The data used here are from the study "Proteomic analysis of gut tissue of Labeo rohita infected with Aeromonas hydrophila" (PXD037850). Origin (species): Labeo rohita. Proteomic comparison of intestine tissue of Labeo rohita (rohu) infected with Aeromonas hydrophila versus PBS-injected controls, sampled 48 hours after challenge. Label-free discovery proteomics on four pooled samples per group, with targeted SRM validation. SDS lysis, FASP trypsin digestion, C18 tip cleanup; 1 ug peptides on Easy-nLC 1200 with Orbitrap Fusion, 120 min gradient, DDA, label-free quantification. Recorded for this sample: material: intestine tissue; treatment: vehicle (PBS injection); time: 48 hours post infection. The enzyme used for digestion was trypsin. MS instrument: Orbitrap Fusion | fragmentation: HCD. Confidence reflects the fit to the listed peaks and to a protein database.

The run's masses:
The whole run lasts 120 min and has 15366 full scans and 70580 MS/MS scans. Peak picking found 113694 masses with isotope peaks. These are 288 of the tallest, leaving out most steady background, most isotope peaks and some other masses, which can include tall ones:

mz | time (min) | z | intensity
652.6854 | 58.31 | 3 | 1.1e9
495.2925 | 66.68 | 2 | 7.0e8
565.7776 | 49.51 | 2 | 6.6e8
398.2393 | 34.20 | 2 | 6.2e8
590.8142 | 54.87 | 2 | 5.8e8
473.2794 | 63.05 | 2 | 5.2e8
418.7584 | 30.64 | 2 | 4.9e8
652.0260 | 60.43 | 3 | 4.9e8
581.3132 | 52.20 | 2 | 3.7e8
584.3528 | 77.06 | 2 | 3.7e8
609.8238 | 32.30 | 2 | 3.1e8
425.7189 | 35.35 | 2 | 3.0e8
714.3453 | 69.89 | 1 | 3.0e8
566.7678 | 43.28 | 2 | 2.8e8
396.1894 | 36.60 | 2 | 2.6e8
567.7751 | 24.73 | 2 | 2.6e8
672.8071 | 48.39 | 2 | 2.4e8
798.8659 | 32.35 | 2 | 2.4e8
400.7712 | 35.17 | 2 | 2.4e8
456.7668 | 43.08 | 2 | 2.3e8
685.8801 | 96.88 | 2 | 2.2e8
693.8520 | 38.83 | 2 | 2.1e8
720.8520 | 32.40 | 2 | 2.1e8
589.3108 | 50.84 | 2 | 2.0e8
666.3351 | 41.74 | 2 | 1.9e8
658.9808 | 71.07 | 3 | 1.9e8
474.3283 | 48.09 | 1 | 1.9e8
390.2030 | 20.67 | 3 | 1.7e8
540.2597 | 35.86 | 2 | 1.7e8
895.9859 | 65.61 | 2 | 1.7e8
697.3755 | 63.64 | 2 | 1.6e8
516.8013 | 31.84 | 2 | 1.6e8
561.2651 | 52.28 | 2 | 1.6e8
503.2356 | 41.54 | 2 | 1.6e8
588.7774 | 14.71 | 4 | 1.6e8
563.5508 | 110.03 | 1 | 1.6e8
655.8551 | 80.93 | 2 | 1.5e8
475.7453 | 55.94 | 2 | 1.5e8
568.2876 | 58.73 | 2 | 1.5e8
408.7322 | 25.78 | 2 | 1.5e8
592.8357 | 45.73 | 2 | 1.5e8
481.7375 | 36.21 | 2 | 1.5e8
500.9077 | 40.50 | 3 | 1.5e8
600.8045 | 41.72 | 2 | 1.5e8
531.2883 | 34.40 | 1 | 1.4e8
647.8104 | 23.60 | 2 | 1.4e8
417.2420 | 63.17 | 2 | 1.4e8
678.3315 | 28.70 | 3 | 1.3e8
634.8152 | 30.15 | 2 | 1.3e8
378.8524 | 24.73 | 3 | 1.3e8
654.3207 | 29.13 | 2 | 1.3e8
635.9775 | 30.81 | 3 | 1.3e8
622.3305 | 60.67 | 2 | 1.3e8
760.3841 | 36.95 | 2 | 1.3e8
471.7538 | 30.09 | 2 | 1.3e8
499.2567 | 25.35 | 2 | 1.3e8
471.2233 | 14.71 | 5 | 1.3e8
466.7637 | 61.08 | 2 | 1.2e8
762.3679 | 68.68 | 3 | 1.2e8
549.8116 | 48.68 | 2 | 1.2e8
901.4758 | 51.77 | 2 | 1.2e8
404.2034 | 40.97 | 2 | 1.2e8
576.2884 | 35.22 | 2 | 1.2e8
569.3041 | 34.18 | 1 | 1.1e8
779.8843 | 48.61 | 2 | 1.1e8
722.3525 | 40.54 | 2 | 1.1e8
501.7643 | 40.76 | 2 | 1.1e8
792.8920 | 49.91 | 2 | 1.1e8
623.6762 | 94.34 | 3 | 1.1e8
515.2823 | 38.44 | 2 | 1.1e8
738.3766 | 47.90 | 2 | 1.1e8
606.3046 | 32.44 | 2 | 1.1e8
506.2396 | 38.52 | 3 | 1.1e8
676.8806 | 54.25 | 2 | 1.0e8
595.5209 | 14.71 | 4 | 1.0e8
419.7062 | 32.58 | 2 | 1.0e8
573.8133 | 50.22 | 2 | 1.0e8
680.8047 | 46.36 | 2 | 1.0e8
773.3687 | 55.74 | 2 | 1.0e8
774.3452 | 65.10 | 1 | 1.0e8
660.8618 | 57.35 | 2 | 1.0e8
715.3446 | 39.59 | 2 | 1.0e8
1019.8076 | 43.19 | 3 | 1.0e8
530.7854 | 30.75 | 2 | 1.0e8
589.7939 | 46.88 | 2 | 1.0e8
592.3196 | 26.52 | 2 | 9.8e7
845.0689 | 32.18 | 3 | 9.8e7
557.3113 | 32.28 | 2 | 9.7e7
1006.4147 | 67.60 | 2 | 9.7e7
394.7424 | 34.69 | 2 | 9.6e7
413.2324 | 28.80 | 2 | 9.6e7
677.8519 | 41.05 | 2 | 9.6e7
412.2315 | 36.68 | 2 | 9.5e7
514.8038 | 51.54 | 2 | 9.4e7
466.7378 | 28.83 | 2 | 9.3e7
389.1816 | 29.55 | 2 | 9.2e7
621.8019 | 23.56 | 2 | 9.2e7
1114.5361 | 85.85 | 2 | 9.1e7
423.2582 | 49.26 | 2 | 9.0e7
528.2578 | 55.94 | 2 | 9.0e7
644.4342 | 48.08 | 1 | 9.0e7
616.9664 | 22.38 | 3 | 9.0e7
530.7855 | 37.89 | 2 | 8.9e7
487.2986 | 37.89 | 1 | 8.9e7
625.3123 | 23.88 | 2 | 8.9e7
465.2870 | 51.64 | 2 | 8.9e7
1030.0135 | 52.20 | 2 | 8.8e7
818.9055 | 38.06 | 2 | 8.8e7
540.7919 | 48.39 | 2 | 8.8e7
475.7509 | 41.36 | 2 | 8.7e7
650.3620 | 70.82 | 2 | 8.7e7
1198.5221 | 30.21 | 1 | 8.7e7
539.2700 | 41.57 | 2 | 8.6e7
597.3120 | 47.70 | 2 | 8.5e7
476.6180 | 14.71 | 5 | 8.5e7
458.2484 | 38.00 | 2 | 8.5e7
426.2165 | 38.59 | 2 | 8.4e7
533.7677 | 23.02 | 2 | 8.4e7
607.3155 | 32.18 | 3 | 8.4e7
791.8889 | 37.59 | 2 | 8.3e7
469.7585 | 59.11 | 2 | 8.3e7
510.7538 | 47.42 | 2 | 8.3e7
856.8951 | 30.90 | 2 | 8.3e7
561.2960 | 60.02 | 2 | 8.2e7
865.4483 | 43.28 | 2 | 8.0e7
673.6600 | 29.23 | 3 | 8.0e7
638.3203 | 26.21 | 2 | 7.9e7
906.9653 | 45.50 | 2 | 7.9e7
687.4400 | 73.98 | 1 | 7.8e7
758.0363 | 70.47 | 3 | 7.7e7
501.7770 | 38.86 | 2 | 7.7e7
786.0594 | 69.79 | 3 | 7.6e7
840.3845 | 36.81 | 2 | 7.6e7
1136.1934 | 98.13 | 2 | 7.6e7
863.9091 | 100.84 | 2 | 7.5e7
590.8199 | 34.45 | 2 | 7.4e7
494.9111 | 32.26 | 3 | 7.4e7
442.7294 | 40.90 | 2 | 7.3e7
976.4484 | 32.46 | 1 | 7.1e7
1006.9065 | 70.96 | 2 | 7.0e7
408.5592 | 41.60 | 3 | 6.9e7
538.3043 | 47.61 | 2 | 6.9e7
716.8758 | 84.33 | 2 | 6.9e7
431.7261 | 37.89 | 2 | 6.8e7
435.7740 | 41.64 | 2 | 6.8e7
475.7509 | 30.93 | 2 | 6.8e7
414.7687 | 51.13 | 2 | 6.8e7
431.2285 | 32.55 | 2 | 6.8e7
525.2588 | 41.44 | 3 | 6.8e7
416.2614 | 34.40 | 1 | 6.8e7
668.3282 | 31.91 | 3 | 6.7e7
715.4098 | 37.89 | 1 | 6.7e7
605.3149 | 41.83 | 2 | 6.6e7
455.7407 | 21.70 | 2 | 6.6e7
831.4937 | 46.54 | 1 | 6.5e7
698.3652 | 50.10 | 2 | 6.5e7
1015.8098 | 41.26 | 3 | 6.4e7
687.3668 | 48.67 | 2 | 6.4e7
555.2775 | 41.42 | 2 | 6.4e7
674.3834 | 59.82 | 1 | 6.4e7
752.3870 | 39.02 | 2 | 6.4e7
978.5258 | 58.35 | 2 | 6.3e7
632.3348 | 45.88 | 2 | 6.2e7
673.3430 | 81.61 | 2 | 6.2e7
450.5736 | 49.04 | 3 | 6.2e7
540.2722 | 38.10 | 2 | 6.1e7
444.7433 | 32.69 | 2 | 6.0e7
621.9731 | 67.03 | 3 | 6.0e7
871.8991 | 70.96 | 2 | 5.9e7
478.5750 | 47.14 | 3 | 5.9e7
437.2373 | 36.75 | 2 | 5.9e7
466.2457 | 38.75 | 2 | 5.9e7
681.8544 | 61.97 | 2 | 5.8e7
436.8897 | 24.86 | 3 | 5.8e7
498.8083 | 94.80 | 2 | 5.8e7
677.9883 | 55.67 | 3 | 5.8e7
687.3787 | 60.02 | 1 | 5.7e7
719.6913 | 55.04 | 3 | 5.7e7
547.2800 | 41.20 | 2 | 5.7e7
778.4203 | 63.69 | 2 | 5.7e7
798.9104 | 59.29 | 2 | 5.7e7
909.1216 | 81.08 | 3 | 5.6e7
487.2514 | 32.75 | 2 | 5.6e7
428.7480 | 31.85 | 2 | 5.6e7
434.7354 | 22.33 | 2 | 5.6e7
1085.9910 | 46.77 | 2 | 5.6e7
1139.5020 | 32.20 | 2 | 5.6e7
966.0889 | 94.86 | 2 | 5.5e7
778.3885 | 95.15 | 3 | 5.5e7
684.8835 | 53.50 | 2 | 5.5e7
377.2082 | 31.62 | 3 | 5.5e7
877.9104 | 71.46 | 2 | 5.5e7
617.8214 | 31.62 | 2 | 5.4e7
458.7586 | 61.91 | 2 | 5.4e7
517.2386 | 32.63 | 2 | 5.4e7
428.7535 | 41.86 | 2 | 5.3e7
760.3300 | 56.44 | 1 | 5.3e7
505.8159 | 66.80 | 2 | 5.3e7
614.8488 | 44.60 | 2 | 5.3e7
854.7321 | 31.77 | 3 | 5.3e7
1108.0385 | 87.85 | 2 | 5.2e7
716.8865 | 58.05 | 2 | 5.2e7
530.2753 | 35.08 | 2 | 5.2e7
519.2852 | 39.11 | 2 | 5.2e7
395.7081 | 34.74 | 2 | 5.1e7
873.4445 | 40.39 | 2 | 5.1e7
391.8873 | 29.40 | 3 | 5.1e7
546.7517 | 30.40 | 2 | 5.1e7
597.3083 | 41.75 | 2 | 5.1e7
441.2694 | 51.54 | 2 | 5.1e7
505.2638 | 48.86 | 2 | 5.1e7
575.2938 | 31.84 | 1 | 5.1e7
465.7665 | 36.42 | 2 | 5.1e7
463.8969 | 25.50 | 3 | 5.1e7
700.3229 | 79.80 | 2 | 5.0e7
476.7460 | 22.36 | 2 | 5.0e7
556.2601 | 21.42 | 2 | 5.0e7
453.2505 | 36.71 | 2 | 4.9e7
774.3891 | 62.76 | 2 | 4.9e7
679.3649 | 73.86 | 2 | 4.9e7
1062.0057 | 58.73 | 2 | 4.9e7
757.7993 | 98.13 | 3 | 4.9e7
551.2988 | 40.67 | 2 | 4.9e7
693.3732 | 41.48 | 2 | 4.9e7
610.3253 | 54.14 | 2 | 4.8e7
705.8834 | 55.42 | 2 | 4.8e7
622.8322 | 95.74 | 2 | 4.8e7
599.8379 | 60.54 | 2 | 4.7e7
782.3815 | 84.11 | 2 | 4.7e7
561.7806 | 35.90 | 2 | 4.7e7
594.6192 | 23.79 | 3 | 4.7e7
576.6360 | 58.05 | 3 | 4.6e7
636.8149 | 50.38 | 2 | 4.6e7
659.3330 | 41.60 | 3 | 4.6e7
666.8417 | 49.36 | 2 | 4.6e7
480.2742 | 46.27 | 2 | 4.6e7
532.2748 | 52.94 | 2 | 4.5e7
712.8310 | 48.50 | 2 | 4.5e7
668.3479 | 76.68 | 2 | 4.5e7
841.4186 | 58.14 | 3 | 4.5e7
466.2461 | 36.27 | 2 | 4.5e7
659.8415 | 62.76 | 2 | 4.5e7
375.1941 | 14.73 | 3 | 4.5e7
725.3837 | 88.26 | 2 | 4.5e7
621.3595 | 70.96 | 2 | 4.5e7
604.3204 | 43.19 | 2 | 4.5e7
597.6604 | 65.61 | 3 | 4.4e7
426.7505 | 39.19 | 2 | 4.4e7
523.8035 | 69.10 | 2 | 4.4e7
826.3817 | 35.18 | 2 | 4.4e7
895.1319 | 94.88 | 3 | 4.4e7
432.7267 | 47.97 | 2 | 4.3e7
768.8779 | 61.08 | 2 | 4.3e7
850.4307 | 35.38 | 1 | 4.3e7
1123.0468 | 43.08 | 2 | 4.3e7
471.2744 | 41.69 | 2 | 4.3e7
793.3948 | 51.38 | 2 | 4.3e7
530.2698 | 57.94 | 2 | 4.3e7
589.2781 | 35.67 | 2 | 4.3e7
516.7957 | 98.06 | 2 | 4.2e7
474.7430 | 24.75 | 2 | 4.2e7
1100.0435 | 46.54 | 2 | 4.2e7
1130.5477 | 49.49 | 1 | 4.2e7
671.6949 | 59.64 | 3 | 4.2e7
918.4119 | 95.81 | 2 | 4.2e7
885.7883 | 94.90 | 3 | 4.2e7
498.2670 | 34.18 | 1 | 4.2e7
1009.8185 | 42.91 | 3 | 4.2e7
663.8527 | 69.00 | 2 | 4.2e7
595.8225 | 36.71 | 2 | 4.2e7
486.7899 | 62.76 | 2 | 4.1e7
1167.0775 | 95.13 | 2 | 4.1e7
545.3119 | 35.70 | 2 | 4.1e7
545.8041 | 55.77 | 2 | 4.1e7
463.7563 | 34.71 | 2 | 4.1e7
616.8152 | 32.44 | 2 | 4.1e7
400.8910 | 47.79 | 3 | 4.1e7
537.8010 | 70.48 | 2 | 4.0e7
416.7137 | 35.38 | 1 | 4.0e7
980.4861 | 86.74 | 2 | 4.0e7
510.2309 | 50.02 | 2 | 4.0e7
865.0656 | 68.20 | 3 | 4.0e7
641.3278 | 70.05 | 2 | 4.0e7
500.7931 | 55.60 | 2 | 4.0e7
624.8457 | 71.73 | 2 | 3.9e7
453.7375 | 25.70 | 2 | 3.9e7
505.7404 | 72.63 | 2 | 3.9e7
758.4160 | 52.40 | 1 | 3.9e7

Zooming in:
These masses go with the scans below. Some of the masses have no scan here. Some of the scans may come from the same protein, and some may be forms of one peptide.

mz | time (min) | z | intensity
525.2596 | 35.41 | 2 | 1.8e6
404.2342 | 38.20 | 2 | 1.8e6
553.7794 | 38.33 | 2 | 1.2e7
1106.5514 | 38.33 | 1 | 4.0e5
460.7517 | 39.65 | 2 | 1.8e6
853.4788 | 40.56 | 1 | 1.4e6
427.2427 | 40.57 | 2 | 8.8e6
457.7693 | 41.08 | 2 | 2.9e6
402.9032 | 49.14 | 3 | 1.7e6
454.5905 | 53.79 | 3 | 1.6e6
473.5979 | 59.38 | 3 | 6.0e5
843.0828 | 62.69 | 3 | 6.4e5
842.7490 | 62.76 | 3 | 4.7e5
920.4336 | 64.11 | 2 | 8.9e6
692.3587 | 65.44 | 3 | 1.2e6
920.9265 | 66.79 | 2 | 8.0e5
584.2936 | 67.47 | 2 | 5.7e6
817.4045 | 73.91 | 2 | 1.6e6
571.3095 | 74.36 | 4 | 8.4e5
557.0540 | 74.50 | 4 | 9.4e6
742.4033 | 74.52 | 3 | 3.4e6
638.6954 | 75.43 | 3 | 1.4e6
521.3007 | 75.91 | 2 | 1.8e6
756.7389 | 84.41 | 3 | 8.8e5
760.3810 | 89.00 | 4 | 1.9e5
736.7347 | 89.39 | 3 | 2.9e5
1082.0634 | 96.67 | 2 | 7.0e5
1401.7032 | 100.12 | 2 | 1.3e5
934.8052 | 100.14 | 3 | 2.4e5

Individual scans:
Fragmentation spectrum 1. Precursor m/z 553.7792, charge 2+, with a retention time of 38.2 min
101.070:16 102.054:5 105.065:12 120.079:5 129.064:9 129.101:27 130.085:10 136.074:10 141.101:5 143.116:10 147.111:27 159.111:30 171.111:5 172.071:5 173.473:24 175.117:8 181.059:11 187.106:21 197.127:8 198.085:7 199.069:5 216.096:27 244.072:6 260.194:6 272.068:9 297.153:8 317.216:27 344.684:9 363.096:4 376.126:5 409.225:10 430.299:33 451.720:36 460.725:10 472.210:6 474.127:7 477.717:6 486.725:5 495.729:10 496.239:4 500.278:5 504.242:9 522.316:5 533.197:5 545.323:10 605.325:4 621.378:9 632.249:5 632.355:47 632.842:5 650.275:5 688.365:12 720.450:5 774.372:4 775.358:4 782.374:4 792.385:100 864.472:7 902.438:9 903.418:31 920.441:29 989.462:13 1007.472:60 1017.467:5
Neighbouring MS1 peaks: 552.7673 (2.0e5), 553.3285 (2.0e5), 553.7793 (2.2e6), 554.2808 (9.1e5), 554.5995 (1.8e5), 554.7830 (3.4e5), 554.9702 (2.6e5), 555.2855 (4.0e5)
Candidate sequences:
1. VSQC[Carbamidomethyl]SDLGLK (confident)
From: Decorin (ROHU_026585, A0A498M9M2)
What each peak is: 101.070 Imm-Q; 129.101 y1-H2O; 130.085 y1-NH3; 143.116 internal LG-CO; 147.111 y1; 159.111 a2; 171.111 internal LG; 187.106 b2; 198.085 internal SQ-H2O; 216.096 internal SQ; 260.194 y2; 297.153 b3-H2O; 317.216 y3; 363.096 internal C[Carbamidomethyl]SD; 376.126 internal SQC[Carbamidomethyl]; 430.299 y4; 451.720 y8-H2O(2+); 460.725 y8(2+); 495.729 y9-NH3(2+); 504.242 y9(2+); 545.323 y5; 632.355 y6; 774.372 y7-H2O; 775.358 y7-NH3; 792.385 y7; 902.438 y8-H2O; 903.418 y8-NH3; 920.441 y8; 989.462 y9-H2O; 1007.472 y9

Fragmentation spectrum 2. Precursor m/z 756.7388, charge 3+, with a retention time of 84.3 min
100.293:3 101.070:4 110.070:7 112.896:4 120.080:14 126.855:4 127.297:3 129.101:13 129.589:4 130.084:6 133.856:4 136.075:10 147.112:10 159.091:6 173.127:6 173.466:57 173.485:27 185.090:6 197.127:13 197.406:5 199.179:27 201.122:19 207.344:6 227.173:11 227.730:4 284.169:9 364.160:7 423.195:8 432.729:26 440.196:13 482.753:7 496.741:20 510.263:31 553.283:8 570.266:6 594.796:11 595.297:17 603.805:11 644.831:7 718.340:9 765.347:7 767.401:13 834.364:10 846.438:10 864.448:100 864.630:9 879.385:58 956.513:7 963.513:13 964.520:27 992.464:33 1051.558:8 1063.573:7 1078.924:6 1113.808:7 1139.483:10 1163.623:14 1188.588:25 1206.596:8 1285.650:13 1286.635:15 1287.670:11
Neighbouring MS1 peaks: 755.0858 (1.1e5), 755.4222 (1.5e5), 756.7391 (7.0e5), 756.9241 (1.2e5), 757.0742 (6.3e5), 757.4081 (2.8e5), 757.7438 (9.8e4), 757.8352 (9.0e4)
Candidate sequences:
1. [Carbamyl]-ELHLDNNILTVVPSGLPEHK (likely)
From: Decorin (ROHU_026585, A0A498M9M2), if the peptide is right
What each peak is: 110.070 Imm-H; 129.101 y1-H2O; 130.084 y1-NH3; 147.112 y1; 173.127 internal TV-CO; 185.090 internal PS; 197.127 internal VP; 199.179 internal IL-CO; 201.122 internal TV; 227.173 internal IL; 284.169 y2; 364.160 internal PEH; 423.195 b3; 432.729 y8(2+); 440.196 b7(2+); 496.741 b8(2+); 510.263 y4; 553.283 b9(2+); 594.796 b10-H2O(2+); 595.297 b10-NH3(2+); 603.805 b10(2+); 644.831 b11-NH3(2+); 765.347 b6; 767.401 y7; 846.438 y8-H2O; 864.448 y8; 879.385 b7; 963.513 y9; 992.464 b8; 1163.623 y11; 1188.588 b10-H2O; 1206.596 b10; 1287.670 b11-H2O

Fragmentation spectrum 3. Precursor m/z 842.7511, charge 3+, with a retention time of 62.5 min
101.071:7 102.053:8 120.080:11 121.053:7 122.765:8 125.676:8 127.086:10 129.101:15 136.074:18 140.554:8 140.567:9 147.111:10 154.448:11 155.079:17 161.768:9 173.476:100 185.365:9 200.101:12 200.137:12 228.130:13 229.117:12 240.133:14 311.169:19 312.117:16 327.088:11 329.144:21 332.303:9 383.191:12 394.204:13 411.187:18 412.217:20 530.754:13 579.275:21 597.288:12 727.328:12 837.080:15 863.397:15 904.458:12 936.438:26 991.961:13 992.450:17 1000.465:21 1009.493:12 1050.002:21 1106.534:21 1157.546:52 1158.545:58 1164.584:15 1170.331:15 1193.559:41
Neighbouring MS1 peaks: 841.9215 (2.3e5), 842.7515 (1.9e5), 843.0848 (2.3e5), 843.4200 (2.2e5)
Candidate sequences:
1. QAEVVQFTETTVSGSSEITDNRK (probable)
From: Type I cytoskeletal 47 kDa-like isoform X1 (ROHU_037179, A0A498M162)
What each peak is: 101.071 a1; 102.053 Imm-E; 120.080 Imm-F; 129.101 y1-H2O; 147.111 y1; 200.101 b2; 312.117 b3-NH3; 329.144 b3; 411.187 b4-NH3; 597.288 y11(2+); 837.080 precursor-NH3(3+); 936.438 y17(2+); 991.961 y18-NH3(2+); 1000.465 y18(2+); 1050.002 y19(2+); 1106.534 y10; 1193.559 y11

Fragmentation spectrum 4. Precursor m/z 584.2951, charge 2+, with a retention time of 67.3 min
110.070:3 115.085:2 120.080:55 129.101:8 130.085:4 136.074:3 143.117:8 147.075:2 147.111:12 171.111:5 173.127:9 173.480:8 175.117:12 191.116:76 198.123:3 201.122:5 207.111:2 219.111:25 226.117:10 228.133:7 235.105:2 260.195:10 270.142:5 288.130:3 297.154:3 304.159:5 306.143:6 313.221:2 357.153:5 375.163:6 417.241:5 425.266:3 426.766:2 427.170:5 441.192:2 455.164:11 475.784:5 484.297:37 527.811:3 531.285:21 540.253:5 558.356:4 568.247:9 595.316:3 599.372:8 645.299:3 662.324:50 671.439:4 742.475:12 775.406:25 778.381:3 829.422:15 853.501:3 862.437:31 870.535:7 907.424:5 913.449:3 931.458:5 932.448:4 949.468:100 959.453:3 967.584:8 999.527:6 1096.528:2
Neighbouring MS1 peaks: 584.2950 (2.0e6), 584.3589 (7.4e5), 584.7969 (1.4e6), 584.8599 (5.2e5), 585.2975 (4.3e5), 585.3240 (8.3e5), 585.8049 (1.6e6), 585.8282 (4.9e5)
Candidate sequences:
1. AFSSLMNLER (confident)
From: Decorin (ROHU_026585, A0A498M9M2)
What each peak is: 120.080 Imm-F; 175.117 y1; 191.116 a2; 207.111 internal FS-CO; 219.111 b2; 228.133 internal NL; 235.105 internal FS; 288.130 b3-H2O; 304.159 y2; 306.143 b3; 375.163 b4-H2O; 417.241 y3; 531.285 y4; 540.253 y9-NH3(2+); 645.299 y5-NH3; 662.324 y5; 775.406 y6; 862.437 y7; 931.458 y8-H2O; 932.448 y8-NH3; 949.468 y8; 1096.528 y9
Probable second peptide in the scan: ISPQALNAIIK, 2+, precursor 584.36. Ions: 147.111 y1; 201.122 b2; 260.195 y2; 558.356 y5; 671.439 y6; 742.475 y7; 870.535 y8; 967.584 y9

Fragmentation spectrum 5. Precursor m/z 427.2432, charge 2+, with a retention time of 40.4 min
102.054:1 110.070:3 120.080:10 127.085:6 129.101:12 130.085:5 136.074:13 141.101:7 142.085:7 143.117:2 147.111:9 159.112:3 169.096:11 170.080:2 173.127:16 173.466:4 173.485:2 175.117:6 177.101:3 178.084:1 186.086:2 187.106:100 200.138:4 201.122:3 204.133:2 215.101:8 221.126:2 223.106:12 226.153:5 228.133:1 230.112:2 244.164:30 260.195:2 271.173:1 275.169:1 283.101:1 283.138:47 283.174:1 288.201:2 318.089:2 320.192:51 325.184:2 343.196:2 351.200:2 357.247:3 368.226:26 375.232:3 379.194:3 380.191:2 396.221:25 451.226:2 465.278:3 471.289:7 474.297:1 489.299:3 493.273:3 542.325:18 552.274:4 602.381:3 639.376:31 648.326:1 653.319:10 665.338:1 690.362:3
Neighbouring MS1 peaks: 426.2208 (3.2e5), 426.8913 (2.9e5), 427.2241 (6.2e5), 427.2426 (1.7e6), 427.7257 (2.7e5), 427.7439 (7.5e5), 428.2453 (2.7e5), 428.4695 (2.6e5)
Candidate sequences:
1. DVPANIPK (confident)
From: Decorin (ROHU_026585, A0A498M9M2)
What each peak is: 129.101 y1-H2O; 130.085 y1-NH3; 141.101 internal PA-CO; 147.111 y1; 169.096 internal PA; 186.086 internal AN; 187.106 a2; 200.138 internal NI-CO; 215.101 b2; 226.153 y2-H2O; 228.133 internal NI; 244.164 y2; 283.138 internal PAN; 320.192 y6(2+); 325.184 internal NIP; 357.247 y3; 396.221 internal PANI; 471.289 y4; 493.273 internal PANIP; 542.325 y5; 639.376 y6

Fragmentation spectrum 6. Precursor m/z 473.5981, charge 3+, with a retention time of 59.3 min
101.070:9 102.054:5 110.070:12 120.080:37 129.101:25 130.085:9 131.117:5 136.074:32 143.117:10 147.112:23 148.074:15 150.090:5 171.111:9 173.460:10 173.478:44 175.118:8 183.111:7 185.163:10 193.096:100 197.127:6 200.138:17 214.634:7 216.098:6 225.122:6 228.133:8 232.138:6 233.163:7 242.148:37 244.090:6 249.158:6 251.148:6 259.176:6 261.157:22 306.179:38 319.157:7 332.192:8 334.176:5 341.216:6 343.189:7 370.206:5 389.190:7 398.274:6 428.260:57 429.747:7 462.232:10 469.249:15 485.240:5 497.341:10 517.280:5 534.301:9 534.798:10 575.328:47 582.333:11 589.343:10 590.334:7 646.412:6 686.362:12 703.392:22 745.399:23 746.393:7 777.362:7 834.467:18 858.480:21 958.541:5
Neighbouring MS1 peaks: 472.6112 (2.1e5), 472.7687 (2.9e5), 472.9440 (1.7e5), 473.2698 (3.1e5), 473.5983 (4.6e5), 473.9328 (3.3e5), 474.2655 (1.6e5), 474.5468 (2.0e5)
Candidate sequences:
1. [Carbamidomethyl]-YIQVIYLHANK (likely)
From: Decorin (ROHU_026585, A0A498M9M2), if the peptide is right
What each peak is: 101.070 Imm-Q; 110.070 Imm-H; 129.101 y1-H2O; 130.085 y1-NH3; 136.074 Imm-Y; 147.112 y1; 193.096 a1; 261.157 y2; 306.179 a2; 332.192 y3; 334.176 b2; 341.216 internal IQV; 429.747 y7(2+); 462.232 b3; 469.249 y4; 534.798 y9-NH3(2+); 582.333 y5; 745.399 y6; 858.480 y7

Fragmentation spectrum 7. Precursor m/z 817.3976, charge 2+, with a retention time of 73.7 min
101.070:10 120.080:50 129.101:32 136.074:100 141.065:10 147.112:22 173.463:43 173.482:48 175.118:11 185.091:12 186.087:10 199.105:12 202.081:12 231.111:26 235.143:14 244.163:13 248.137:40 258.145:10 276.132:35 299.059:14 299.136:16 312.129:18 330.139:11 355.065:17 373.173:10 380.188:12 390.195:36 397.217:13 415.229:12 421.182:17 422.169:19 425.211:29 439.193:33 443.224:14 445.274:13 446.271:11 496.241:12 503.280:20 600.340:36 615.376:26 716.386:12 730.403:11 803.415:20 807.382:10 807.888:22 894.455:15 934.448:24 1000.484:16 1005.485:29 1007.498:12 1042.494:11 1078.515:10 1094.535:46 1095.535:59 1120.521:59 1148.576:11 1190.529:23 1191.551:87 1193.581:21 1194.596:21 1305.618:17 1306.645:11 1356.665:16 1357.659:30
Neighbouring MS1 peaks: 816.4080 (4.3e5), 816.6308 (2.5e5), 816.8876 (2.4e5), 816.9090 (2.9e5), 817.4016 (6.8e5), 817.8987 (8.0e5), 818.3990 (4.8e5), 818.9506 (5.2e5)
Candidate sequences:
1. AGGGSLADAMSNVINEK (confident)
From: Type I cytoskeletal 47 kDa-like isoform X1 (ROHU_037179, A0A498M162)
What each peak is: 101.070 a2; 129.101 y1-H2O; 147.112 y1; 186.087 b3; 202.081 internal GGS; 258.145 y2-H2O; 312.129 b5-H2O; 330.139 b5; 373.173 y3-NH3; 390.195 y3; 415.229 a6; 425.211 b6-H2O; 443.224 b6; 496.241 b7-H2O; 503.280 y4; 716.386 y6; 803.415 y7; 934.448 y8; 1005.485 y9; 1120.521 y10; 1191.551 y11
Probable second peptide in the scan: QFYVSNYDGLNALK, 2+, precursor 816.41. Ions: 276.132 b2; 439.193 b3; 445.274 y4; 615.376 y6; 730.403 y7; 1094.535 y10; 1356.665 y12

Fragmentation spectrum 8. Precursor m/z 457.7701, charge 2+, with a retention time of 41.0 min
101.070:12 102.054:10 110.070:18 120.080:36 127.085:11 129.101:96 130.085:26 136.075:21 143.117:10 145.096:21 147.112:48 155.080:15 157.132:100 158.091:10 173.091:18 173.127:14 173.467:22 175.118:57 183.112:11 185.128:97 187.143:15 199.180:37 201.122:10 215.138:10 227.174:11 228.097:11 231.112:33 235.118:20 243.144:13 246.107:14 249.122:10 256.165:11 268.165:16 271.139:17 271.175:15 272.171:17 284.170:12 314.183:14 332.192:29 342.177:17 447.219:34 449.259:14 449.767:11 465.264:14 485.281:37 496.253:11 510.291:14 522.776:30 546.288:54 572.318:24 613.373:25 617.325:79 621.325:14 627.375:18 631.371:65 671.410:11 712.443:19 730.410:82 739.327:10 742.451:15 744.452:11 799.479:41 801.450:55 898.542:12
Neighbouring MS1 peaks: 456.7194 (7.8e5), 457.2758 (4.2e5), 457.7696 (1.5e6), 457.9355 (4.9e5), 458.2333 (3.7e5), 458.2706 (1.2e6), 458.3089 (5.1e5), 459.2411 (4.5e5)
Candidate sequences:
1. IALAVDNAK (confident)
From: Type I cytoskeletal 47 kDa-like isoform X1 (ROHU_037179, A0A498M162)
What each peak is: 129.101 y1-H2O; 130.085 y1-NH3; 147.112 y1; 157.132 a2; 185.128 b2; 201.122 y2-NH3; 256.165 internal ALA; 314.183 y3-H2O; 332.192 y3; 447.219 y4; 449.259 precursor-NH3(2+); 546.288 y5; 617.325 y6; 730.410 y7; 801.450 y8

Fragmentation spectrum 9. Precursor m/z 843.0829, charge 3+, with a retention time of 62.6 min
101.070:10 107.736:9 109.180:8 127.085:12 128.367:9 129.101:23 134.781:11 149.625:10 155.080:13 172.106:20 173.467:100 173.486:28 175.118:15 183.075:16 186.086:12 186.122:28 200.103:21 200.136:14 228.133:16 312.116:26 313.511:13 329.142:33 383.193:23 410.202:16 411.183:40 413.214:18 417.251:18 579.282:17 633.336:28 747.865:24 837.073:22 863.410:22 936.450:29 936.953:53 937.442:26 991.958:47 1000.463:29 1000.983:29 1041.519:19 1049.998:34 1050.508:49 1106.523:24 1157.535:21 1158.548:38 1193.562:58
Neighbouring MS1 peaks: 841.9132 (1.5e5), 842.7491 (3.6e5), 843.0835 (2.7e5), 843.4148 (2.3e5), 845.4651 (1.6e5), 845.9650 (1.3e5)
Candidate sequences:
1. QAEVVQFTETTVSGSSEITDNRK isolated at M+1 (probable)
From: Type I cytoskeletal 47 kDa-like isoform X1 (ROHU_037179, A0A498M162)
What each peak is: 101.070 a1; 129.101 y1-H2O; 172.106 a2; 183.075 b2-NH3; 200.103 b2; 200.136 internal VQ-CO; 228.133 internal VQ; 312.116 b3-NH3; 329.142 b3; 410.202 b4-H2O; 411.183 b4-NH3; 417.251 y3; 633.336 y5; 747.865 y14(2+); 837.073 precursor-NH3(3+); 936.450 y17(2+); 936.953 y17(2+) M+1; 991.958 y18-NH3(2+); 1000.463 y18(2+); 1041.519 y19-NH3(2+); 1049.998 y19(2+); 1050.508 y19(2+) M+1; 1106.523 y10; 1193.562 y11

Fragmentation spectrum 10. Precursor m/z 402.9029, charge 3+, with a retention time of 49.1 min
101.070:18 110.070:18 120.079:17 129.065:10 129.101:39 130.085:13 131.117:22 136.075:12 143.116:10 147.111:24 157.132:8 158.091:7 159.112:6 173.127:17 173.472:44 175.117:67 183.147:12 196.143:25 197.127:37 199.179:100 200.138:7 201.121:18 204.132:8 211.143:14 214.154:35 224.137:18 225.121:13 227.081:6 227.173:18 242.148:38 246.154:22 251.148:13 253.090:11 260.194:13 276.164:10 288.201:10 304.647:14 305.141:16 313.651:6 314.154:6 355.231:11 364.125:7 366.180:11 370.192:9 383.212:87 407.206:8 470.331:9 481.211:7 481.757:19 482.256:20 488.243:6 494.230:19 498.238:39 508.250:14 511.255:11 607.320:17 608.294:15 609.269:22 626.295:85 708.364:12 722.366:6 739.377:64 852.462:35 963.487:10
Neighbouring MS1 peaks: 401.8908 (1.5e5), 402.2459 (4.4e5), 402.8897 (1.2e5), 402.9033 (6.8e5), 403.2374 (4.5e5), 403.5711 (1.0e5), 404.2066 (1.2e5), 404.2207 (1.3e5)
Candidate sequences:
1. LLQLIQDHAR (confident)
From: Type I cytoskeletal 47 kDa-like isoform X1 (ROHU_037179, A0A498M162)
What each peak is: 101.070 Imm-Q; 110.070 Imm-H; 158.091 y1-NH3; 175.117 y1; 199.179 a2; 214.154 internal LQ-CO; 227.173 b2; 242.148 internal LQ; 246.154 y2; 253.090 internal DH; 304.647 y5-H2O(2+); 305.141 y5-NH3(2+); 313.651 y5(2+); 355.231 b3; 370.192 y6(2+); 383.212 y3; 481.211 y4-NH3; 481.757 y8-H2O(2+); 482.256 y8-H2O(2+) M+1; 494.230 internal IQDH; 498.238 y4; 609.269 y5-NH3; 626.295 y5; 739.377 y6; 852.462 y7; 963.487 y8-NH3

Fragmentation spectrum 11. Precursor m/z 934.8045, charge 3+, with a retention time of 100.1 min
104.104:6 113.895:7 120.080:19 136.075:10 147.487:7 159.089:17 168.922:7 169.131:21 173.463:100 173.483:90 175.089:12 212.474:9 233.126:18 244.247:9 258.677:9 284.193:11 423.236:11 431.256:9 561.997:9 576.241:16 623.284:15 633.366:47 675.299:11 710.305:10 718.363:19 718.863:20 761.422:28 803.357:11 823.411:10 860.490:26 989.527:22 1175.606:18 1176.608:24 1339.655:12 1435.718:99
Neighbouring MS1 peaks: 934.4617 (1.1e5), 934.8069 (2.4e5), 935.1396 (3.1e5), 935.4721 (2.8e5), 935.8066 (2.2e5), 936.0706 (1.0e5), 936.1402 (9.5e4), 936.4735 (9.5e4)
Candidate sequences:
1. AMYSGISLFSNPVPYWEVQPITFR (probable)
From: Decorin (ROHU_026585, A0A498M9M2)
What each peak is: 120.080 Imm-F; 136.075 Imm-Y; 159.089 Imm-W; 175.089 a2; 423.236 y3; 576.241 internal PYWE; 623.284 b6; 633.366 y5; 710.305 b7; 718.363 y11(2+); 718.863 y11(2+) M+1; 761.422 y6; 860.490 y7; 989.527 y8; 1175.606 y9; 1176.608 y9 M+1; 1435.718 y11

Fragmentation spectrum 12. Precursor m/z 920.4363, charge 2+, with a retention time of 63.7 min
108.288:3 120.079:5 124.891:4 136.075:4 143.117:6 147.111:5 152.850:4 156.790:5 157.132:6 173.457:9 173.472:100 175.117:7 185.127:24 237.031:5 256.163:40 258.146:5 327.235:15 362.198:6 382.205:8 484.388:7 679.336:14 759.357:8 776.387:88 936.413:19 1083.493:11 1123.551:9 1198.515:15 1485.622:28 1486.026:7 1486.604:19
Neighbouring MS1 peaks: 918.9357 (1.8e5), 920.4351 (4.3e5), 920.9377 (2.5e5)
Candidate sequences:
1. IAAVGTEDFC[Carbamidomethyl]PPGYNTK (confident)
From: Decorin (ROHU_026585, A0A498M9M2)
What each peak is: 120.079 Imm-F; 136.075 Imm-Y; 147.111 y1; 157.132 a2; 185.127 b2; 256.163 b3; 362.198 y3; 679.336 y6; 759.357 y7-NH3; 776.387 y7; 936.413 y8; 1083.493 y9; 1198.515 y10; 1485.622 y13

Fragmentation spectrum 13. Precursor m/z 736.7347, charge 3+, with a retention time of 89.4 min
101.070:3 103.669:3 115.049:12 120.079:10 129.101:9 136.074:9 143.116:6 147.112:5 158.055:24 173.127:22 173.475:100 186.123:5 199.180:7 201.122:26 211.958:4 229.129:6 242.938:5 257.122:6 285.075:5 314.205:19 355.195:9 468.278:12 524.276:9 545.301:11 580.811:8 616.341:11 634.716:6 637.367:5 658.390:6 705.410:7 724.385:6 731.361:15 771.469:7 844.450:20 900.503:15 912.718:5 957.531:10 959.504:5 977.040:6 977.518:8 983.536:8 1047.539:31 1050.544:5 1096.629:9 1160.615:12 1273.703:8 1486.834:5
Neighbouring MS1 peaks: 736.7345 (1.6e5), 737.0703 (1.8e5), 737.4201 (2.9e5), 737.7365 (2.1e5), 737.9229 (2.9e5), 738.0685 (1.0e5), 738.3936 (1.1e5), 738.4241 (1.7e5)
Candidate sequences:
1. [Carbamyl]-NVPEKIPLDTTLLDLQNNK (possible)
From: Decorin (ROHU_026585, A0A498M9M2), if the peptide is right
What each peak is: 101.070 Imm-Q; 129.101 y1-H2O; 147.112 y1; 158.055 b1; 229.129 a2; 257.122 b2; 616.341 y5; 724.385 b6; 731.361 y6; 844.450 y7; 957.531 y8

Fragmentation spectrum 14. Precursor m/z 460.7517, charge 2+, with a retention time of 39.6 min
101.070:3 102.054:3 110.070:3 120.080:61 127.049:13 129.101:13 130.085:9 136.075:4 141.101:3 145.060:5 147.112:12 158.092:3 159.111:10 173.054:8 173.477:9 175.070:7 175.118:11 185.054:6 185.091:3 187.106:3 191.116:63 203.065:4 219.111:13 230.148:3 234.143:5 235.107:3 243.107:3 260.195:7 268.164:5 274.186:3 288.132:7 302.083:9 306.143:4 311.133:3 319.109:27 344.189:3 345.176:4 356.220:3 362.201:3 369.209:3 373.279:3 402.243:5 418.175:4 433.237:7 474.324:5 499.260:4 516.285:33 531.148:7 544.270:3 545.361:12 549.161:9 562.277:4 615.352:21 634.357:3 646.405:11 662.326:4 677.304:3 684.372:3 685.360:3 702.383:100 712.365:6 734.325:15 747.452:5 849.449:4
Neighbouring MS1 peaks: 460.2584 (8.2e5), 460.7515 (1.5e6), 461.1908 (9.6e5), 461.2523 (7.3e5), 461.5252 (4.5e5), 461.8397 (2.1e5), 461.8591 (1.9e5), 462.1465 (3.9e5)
Candidate sequences:
1. AFSVNQVR (confident)
From: Type I cytoskeletal 47 kDa-like isoform X1 (ROHU_037179, A0A498M162)
What each peak is: 101.070 Imm-Q; 120.080 Imm-F; 158.092 y1-NH3; 159.111 internal SV-CO; 175.118 y1; 187.106 internal SV; 191.116 a2; 219.111 b2; 235.107 internal FS; 243.107 internal NQ; 274.186 y2; 288.132 b3-H2O; 306.143 b3; 402.243 y3; 499.260 y4-NH3; 516.285 y4; 615.352 y5; 684.372 y6-H2O; 685.360 y6-NH3; 702.383 y6; 849.449 y7

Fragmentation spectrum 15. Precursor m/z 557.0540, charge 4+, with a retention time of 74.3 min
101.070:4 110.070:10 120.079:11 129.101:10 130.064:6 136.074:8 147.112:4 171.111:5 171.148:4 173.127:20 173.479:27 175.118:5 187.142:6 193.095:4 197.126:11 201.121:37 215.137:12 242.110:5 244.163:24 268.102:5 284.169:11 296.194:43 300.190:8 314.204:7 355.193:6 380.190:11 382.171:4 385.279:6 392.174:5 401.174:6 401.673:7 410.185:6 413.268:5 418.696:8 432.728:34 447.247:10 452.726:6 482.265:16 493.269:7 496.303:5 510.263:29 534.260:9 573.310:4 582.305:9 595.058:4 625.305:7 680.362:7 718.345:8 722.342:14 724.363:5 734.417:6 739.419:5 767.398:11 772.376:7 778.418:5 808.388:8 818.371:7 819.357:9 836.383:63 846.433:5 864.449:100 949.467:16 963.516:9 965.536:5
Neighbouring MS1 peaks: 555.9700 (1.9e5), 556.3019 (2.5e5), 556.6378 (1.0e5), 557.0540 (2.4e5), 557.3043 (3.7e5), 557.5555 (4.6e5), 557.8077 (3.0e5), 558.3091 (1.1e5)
Candidate sequences:
1. ELHLDNNILTVVPSGLPEHK (confident)
From: Decorin (ROHU_026585, A0A498M9M2)
What each peak is: 110.070 Imm-H; 129.101 y1-H2O; 147.112 y1; 171.111 internal GL; 173.127 internal TV-CO; 197.126 internal VP; 201.121 internal TV; 215.137 a2; 242.110 internal PSG; 284.169 y2; 296.194 internal VVP; 300.190 internal TVV; 314.204 internal LTV; 355.193 internal PSGL; 380.190 b3; 410.185 b7-NH3(2+); 418.696 b7(2+); 432.728 y8(2+); 482.265 y9(2+); 493.269 b4; 510.263 y4; 573.310 y11-H2O(2+); 582.305 b10(2+); 680.362 y6; 722.342 b6; 767.398 y7; 808.388 a7; 818.371 b7-H2O; 819.357 b7-NH3; 836.383 b7; 846.433 y8-H2O; 864.449 y8; 949.467 b8; 963.516 y9

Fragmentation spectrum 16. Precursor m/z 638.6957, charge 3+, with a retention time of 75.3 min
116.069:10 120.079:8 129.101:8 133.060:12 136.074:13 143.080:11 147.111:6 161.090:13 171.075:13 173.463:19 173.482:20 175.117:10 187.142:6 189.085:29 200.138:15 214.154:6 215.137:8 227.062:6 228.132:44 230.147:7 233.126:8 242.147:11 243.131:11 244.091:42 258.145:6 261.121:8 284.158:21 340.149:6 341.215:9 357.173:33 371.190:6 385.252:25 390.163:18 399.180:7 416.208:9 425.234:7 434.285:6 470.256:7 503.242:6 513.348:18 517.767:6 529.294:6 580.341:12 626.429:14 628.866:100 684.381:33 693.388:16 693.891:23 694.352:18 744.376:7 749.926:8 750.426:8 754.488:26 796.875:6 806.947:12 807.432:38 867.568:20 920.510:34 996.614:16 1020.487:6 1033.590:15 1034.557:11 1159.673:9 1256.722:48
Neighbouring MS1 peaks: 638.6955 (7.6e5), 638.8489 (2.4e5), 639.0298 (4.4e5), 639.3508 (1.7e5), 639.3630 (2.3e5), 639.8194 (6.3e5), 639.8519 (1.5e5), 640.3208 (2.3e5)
Candidate sequences:
1. STLNLEPYEIQIKPLR (confident)
From: Type I cytoskeletal 47 kDa-like isoform X1 (ROHU_037179, A0A498M162)
What each peak is: 136.074 Imm-Y; 161.090 a2; 171.075 b2-H2O; 175.117 y1; 187.142 internal TL-CO; 189.085 b2; 200.138 internal LN-CO; 214.154 internal IQ-CO; 215.137 internal TL; 228.132 internal LN; 233.126 internal PY-CO; 242.147 internal IQ; 243.131 internal LE; 261.121 internal PY; 284.158 b3-H2O; 341.215 internal LNL; 371.190 internal EIQ; 385.252 y3; 390.163 internal EPY; 399.180 b4-NH3; 416.208 b4; 434.285 y7(2+); 503.242 internal LEPY; 513.348 y4; 529.294 b5; 580.341 y9(2+); 626.429 y5; 628.866 y10(2+); 684.381 y11-H2O(2+); 693.388 y11(2+); 693.891 y11(2+) M+1; 749.926 y12(2+); 750.426 y12(2+) M+1; 754.488 y6; 806.947 y13(2+); 867.568 y7; 996.614 y8; 1159.673 y9; 1256.722 y10
Probable second peptide in the scan: DQIILYDLQR, 2+, precursor 638.85. Ions: 244.091 b2; 357.173 b3; 470.256 b4; 807.432 y6; 920.510 y7; 1033.590 y8

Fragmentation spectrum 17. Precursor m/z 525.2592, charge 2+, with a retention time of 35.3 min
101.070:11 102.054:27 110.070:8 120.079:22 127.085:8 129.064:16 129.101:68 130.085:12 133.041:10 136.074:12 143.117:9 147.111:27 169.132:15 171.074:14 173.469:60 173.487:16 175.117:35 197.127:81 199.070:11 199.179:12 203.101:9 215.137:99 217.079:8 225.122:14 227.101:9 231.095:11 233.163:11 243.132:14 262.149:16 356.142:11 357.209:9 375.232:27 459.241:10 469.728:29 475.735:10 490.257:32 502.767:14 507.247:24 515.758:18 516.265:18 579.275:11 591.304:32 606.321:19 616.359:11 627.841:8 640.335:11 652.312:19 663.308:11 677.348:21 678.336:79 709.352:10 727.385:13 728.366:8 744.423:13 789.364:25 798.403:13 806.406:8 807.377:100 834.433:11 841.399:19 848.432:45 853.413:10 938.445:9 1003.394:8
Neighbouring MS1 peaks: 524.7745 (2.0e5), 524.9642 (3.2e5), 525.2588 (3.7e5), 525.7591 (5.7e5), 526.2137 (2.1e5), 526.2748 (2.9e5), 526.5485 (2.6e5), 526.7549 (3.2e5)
Candidate sequences:
1. EIESTDLSR (confident)
From: Type I cytoskeletal 47 kDa-like isoform X1 (ROHU_037179, A0A498M162)
What each peak is: 102.054 a1; 175.117 y1; 215.137 a2; 225.122 b2-H2O; 243.132 b2; 262.149 y2; 375.232 y3; 490.257 y4; 591.304 y5; 678.336 y6; 789.364 y7-H2O; 807.377 y7

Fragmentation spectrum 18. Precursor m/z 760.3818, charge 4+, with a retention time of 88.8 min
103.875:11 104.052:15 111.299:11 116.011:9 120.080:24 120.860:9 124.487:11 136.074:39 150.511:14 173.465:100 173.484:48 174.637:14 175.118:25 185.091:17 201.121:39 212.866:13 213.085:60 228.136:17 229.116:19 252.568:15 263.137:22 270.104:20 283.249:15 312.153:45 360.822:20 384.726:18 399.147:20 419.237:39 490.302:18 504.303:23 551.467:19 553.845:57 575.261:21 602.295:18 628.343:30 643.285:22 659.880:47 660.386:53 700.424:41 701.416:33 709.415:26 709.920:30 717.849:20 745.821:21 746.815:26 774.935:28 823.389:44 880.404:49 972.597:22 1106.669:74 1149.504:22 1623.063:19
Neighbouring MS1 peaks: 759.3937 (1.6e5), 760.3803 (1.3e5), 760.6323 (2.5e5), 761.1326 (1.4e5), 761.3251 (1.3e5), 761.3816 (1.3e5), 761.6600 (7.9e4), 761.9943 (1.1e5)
Candidate sequences:
1. RPPVHLPPLVPDVMPDEGPDGPFC[Carbamidomethyl]PFR (probable)
From: Decorin (ROHU_026585, A0A498M9M2)
What each peak is: 104.052 Imm-M; 120.080 Imm-F; 175.118 y1; 312.153 internal VPD; 399.147 internal PDEG; 419.237 y3; 504.303 b9(2+); 553.845 b10(2+); 575.261 y10(2+); 659.880 b12(2+); 660.386 b12(2+) M+1; 700.424 b6; 709.415 b13(2+); 709.920 b13(2+) M+1; 745.821 y13(2+); 774.935 b14(2+); 823.389 y6; 880.404 y7; 1106.669 b10; 1149.504 y10

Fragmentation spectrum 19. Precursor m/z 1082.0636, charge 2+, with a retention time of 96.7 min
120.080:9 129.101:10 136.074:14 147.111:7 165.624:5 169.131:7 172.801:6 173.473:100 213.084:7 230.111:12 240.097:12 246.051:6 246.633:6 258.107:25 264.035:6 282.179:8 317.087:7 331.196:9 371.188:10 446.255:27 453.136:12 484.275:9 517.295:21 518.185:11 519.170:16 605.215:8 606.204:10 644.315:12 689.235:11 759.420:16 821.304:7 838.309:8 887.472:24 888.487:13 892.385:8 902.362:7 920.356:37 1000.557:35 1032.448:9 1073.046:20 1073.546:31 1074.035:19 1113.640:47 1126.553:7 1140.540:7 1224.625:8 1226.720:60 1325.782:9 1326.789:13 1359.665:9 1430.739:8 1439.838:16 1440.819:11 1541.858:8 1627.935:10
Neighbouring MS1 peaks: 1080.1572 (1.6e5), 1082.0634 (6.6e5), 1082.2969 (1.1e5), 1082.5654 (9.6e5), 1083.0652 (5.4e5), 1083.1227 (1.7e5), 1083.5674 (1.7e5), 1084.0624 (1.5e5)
Candidate sequences:
1. QEYDSTNVILLQELAGLEK (confident)
From: Type I cytoskeletal 47 kDa-like isoform X1 (ROHU_037179, A0A498M162)
What each peak is: 129.101 y1-H2O; 136.074 Imm-Y; 147.111 y1; 230.111 a2; 240.097 b2-H2O; 258.107 b2; 371.188 internal LQE; 446.255 y4; 484.275 internal LLQE; 517.295 y5; 518.185 b4-H2O; 519.170 b4-NH3; 605.215 b5-H2O; 606.204 b5-NH3; 759.420 y7; 821.304 b7-NH3; 838.309 b7; 887.472 y8; 920.356 b8-NH3; 1000.557 y9; 1032.448 b9-H2O; 1073.046 precursor-H2O(2+); 1073.546 precursor-NH3(2+); 1113.640 y10; 1226.720 y11; 1325.782 y12; 1326.789 y12 M+1; 1439.838 y13; 1627.935 y15

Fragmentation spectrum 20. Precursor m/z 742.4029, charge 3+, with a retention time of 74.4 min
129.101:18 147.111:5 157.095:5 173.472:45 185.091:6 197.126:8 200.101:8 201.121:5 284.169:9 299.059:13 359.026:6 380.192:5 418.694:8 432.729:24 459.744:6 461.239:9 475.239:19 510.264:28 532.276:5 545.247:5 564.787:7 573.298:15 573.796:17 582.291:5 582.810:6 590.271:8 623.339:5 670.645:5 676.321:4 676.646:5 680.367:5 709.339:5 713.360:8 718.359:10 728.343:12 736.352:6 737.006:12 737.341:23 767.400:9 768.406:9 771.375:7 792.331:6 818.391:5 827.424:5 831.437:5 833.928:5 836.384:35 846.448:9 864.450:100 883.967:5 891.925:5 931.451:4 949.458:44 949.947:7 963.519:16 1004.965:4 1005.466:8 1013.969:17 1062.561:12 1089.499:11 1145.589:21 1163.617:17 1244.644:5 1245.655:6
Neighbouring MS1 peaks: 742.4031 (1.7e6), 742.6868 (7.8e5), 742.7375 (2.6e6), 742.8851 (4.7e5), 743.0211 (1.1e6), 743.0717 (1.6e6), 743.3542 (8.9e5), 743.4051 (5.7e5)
Same neutral mass as scan 15, in a different charge state and at about the same time. Recurring here: that scan's y1, y2, y4, y6, y7, y8, y8(2+) and y9.
Candidate sequences:
1. ELHLDNNILTVVPSGLPEHK (confident)
From: Decorin (ROHU_026585, A0A498M9M2)
What each peak is: 129.101 y1-H2O; 147.111 y1; 157.095 internal PS-CO; 185.091 internal PS; 197.126 internal VP; 201.121 internal TV; 284.169 y2; 380.192 b3; 418.694 b7(2+); 432.729 y8(2+); 475.239 b8(2+); 510.264 y4; 573.298 b10-H2O(2+); 573.796 b10-NH3(2+); 623.339 y5; 680.367 y6; 767.400 y7; 836.384 b7; 846.448 y8-H2O; 864.450 y8; 931.451 b8-H2O; 949.458 b8; 963.519 y9; 1062.561 b9; 1145.589 b10-H2O; 1244.644 b11-H2O; 1245.655 b11-NH3

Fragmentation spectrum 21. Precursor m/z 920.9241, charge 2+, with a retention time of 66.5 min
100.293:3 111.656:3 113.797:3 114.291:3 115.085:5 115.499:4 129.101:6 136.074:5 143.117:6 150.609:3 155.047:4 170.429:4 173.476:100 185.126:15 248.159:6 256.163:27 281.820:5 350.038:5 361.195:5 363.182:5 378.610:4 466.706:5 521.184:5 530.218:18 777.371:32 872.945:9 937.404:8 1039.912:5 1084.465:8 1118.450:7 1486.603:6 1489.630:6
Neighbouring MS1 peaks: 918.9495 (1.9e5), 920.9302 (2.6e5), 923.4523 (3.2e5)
Against scan 12, this peptide measures about 0.98 Da heavier. The peaks in common include scan 12's b2 and b3. Moved by the same mass: scan 12's y3 to 363.182, y7 to 777.371, y8 to 937.404, y9 to 1084.465, y13 to 1486.603.
Candidate sequences:
1. IAAVGTEDFC[Carbamidomethyl]PPGYN[Deamidated]TK (confident)
From: Decorin (ROHU_026585, A0A498M9M2)
What each peak is: 129.101 y1-H2O; 136.074 Imm-Y; 185.126 b2; 248.159 y2; 256.163 b3; 363.182 y3; 530.218 internal PPGYN[Deamidated]; 777.371 y7; 937.404 y8; 1084.465 y9; 1486.603 y13

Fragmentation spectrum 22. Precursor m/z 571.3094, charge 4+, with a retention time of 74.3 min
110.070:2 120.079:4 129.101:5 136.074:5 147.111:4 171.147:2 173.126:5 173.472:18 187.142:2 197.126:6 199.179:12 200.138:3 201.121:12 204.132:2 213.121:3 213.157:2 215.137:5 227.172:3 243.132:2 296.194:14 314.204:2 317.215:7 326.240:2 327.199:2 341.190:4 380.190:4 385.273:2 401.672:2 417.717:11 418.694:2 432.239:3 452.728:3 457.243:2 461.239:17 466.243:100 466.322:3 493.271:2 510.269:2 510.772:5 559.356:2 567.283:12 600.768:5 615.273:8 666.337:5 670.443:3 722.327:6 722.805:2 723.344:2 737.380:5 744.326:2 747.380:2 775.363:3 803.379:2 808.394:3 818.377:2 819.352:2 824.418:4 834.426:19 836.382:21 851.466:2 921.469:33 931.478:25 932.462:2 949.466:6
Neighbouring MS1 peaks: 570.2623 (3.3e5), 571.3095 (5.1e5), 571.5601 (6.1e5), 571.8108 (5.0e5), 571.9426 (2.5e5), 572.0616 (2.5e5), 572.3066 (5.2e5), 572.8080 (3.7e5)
Relative to scan 15, the neutral mass is about 57.02 Da heavier. Recurring here: that scan's b3, b4, b7, b7(2+), b8 and y1. Moved by the same mass: that scan's y2 to 341.190, y4 to 567.283, y6 to 737.380, y7 to 824.418, y8 to 921.469.
Candidate sequences:
1. ELHLDNNILTVVPSGLPEH[Carbamidomethyl]K (likely)
From: Decorin (ROHU_026585, A0A498M9M2), if the peptide is right
What each peak is: 110.070 Imm-H; 129.101 y1-H2O; 147.111 y1; 173.126 internal TV-CO; 197.126 internal VP; 199.179 internal IL-CO; 201.121 internal TV; 215.137 a2; 227.172 internal IL; 243.132 b2; 296.194 internal VVP; 314.204 internal LTV; 341.190 y2; 380.190 b3; 418.694 b7(2+); 452.728 y8-NH3(2+); 461.239 y8(2+); 493.271 b4; 510.772 y9(2+); 567.283 y4; 737.380 y6; 818.377 b7-H2O; 819.352 b7-NH3; 824.418 y7; 836.382 b7; 921.469 y8; 949.466 b8

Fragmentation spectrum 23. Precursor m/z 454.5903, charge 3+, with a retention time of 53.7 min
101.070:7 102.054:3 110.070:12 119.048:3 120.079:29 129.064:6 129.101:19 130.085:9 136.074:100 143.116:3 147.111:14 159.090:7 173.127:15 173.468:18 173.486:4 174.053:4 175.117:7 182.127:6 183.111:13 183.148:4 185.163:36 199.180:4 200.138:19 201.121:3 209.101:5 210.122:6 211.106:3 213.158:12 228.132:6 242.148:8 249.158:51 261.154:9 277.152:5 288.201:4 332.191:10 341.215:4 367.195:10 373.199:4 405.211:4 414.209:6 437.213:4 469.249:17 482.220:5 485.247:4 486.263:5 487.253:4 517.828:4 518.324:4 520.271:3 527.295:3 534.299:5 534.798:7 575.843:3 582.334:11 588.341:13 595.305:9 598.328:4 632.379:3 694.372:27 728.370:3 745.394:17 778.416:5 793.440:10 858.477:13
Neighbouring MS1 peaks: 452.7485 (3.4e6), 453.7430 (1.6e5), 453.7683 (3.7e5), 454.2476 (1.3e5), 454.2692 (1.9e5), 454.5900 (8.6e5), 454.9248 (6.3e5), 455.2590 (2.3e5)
Candidate sequences:
1. YIQVIYLHANK (confident)
From: Decorin (ROHU_026585, A0A498M9M2)
What each peak is: 101.070 Imm-Q; 110.070 Imm-H; 129.101 y1-H2O; 130.085 y1-NH3; 136.074 Imm-Y; 147.111 y1; 185.163 internal VI-CO; 200.138 internal QV-CO; 209.101 internal HA; 213.158 internal VI; 228.132 internal QV; 242.148 internal IQ; 249.158 a2; 261.154 y2; 277.152 b2; 332.191 y3; 341.215 internal IQV; 373.199 y6(2+); 405.211 b3; 414.209 internal YLH; 469.249 y4; 485.247 internal YLHA; 486.263 b4-H2O; 487.253 b4-NH3; 527.295 internal IYLH; 582.334 y5; 728.370 y6-NH3; 745.394 y6; 858.477 y7

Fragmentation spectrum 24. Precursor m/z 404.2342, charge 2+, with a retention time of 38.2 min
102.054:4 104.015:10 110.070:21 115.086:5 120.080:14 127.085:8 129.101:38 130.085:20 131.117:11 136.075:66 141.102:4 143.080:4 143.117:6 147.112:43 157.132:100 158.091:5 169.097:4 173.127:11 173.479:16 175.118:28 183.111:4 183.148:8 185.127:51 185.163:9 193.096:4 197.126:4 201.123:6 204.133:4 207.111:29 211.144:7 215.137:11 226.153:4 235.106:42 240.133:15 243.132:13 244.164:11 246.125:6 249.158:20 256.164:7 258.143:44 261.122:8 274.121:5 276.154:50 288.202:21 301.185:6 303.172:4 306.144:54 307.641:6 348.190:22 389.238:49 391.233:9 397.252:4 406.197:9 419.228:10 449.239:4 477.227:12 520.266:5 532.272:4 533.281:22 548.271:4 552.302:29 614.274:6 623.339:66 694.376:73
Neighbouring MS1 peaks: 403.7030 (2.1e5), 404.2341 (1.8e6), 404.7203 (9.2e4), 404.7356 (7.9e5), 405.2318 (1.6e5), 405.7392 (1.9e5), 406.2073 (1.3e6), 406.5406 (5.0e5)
Candidate sequences:
1. LAAYLEK (probable)
2. LAAYIEK (unlikely)
The I/L forms fit the peaks equally well.
From: Type I cytoskeletal 47 kDa-like isoform X1 (ROHU_037179, A0A498M162)
What each peak is, taking the likeliest candidate: 102.054 Imm-E; 115.086 internal AA-CO; 129.101 y1-H2O; 130.085 y1-NH3; 136.075 Imm-Y; 143.080 internal AA; 147.112 y1; 157.132 a2; 185.127 b2; 207.111 internal AY-CO; 215.137 internal LE-CO; 235.106 internal AY; 243.132 internal LE; 256.164 b3; 258.143 y2-H2O; 276.154 y2; 303.172 y5-H2O(2+); 306.144 internal AAY; 348.190 internal AYL; 389.238 y3; 391.233 a4; 406.197 internal YLE; 419.228 b4; 552.302 y4; 623.339 y5; 694.376 y6

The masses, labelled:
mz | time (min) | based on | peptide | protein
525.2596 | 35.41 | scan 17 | EIESTDLSR | Type I cytoskeletal 47 kDa-like isoform X1 (A0A498M162)
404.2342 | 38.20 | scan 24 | LAAYLEK | Type I cytoskeletal 47 kDa-like isoform X1 (A0A498M162)
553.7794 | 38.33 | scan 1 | VSQC[Carbamidomethyl]SDLGLK | Decorin (A0A498M9M2)
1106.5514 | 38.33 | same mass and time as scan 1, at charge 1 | VSQC[Carbamidomethyl]SDLGLK | Decorin (A0A498M9M2)
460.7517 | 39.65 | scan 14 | AFSVNQVR | Type I cytoskeletal 47 kDa-like isoform X1 (A0A498M162)
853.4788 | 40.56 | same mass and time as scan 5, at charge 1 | DVPANIPK | Decorin (A0A498M9M2)
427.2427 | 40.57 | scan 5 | DVPANIPK | Decorin (A0A498M9M2)
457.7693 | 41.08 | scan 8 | IALAVDNAK | Type I cytoskeletal 47 kDa-like isoform X1 (A0A498M162)
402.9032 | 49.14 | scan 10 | LLQLIQDHAR | Type I cytoskeletal 47 kDa-like isoform X1 (A0A498M162)
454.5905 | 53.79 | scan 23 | YIQVIYLHANK | Decorin (A0A498M9M2)
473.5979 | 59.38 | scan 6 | [Carbamidomethyl]-YIQVIYLHANK (uncertain) | Decorin (A0A498M9M2), if the peptide is right
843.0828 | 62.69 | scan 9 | QAEVVQFTETTVSGSSEITDNRK isolated at M+1 | Type I cytoskeletal 47 kDa-like isoform X1 (A0A498M162)
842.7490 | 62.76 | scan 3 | QAEVVQFTETTVSGSSEITDNRK | Type I cytoskeletal 47 kDa-like isoform X1 (A0A498M162)
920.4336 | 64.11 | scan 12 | IAAVGTEDFC[Carbamidomethyl]PPGYNTK | Decorin (A0A498M9M2)
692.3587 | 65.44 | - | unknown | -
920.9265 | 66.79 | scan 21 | IAAVGTEDFC[Carbamidomethyl]PPGYN[Deamidated]TK | Decorin (A0A498M9M2)
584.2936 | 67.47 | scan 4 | AFSSLMNLER | Decorin (A0A498M9M2)
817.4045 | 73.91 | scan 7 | AGGGSLADAMSNVINEK | Type I cytoskeletal 47 kDa-like isoform X1 (A0A498M162)
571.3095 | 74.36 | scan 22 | ELHLDNNILTVVPSGLPEH[Carbamidomethyl]K (uncertain) | Decorin (A0A498M9M2), if the peptide is right
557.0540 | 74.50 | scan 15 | ELHLDNNILTVVPSGLPEHK | Decorin (A0A498M9M2)
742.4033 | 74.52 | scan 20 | ELHLDNNILTVVPSGLPEHK | Decorin (A0A498M9M2)
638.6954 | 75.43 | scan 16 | STLNLEPYEIQIKPLR | Type I cytoskeletal 47 kDa-like isoform X1 (A0A498M162)
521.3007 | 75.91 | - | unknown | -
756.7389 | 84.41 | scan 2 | [Carbamyl]-ELHLDNNILTVVPSGLPEHK (uncertain) | Decorin (A0A498M9M2), if the peptide is right
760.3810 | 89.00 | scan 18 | RPPVHLPPLVPDVMPDEGPDGPFC[Carbamidomethyl]PFR | Decorin (A0A498M9M2)
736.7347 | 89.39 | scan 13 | [Carbamyl]-NVPEKIPLDTTLLDLQNNK (only a guess) | Decorin (A0A498M9M2), if the peptide is right
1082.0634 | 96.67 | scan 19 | QEYDSTNVILLQELAGLEK | Type I cytoskeletal 47 kDa-like isoform X1 (A0A498M162)
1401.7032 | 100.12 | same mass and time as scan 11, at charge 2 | AMYSGISLFSNPVPYWEVQPITFR | Decorin (A0A498M9M2)
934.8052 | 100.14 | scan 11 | AMYSGISLFSNPVPYWEVQPITFR | Decorin (A0A498M9M2)

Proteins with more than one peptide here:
- Scans 1, 4, 5, 11, 12, 15, 18, 20, 21 and 23: 8 peptides of Decorin (ROHU_026585, A0A498M9M2). These scans cover residues 94-120, 127-136, 187-196, 206-213, 336-383 and 385-408 of its 424 residues. Scans 2, 6, 13 and 22 may belong here too.
- Scans 3, 7, 8, 9, 10, 14, 16, 17, 19 and 24: 9 peptides of Type I cytoskeletal 47 kDa-like isoform X1 (ROHU_037179, A0A498M162). These scans cover residues 125-141, 151-157, 174-197, 200-218, 250-268, 298-306 and 338-360 of its 519 residues.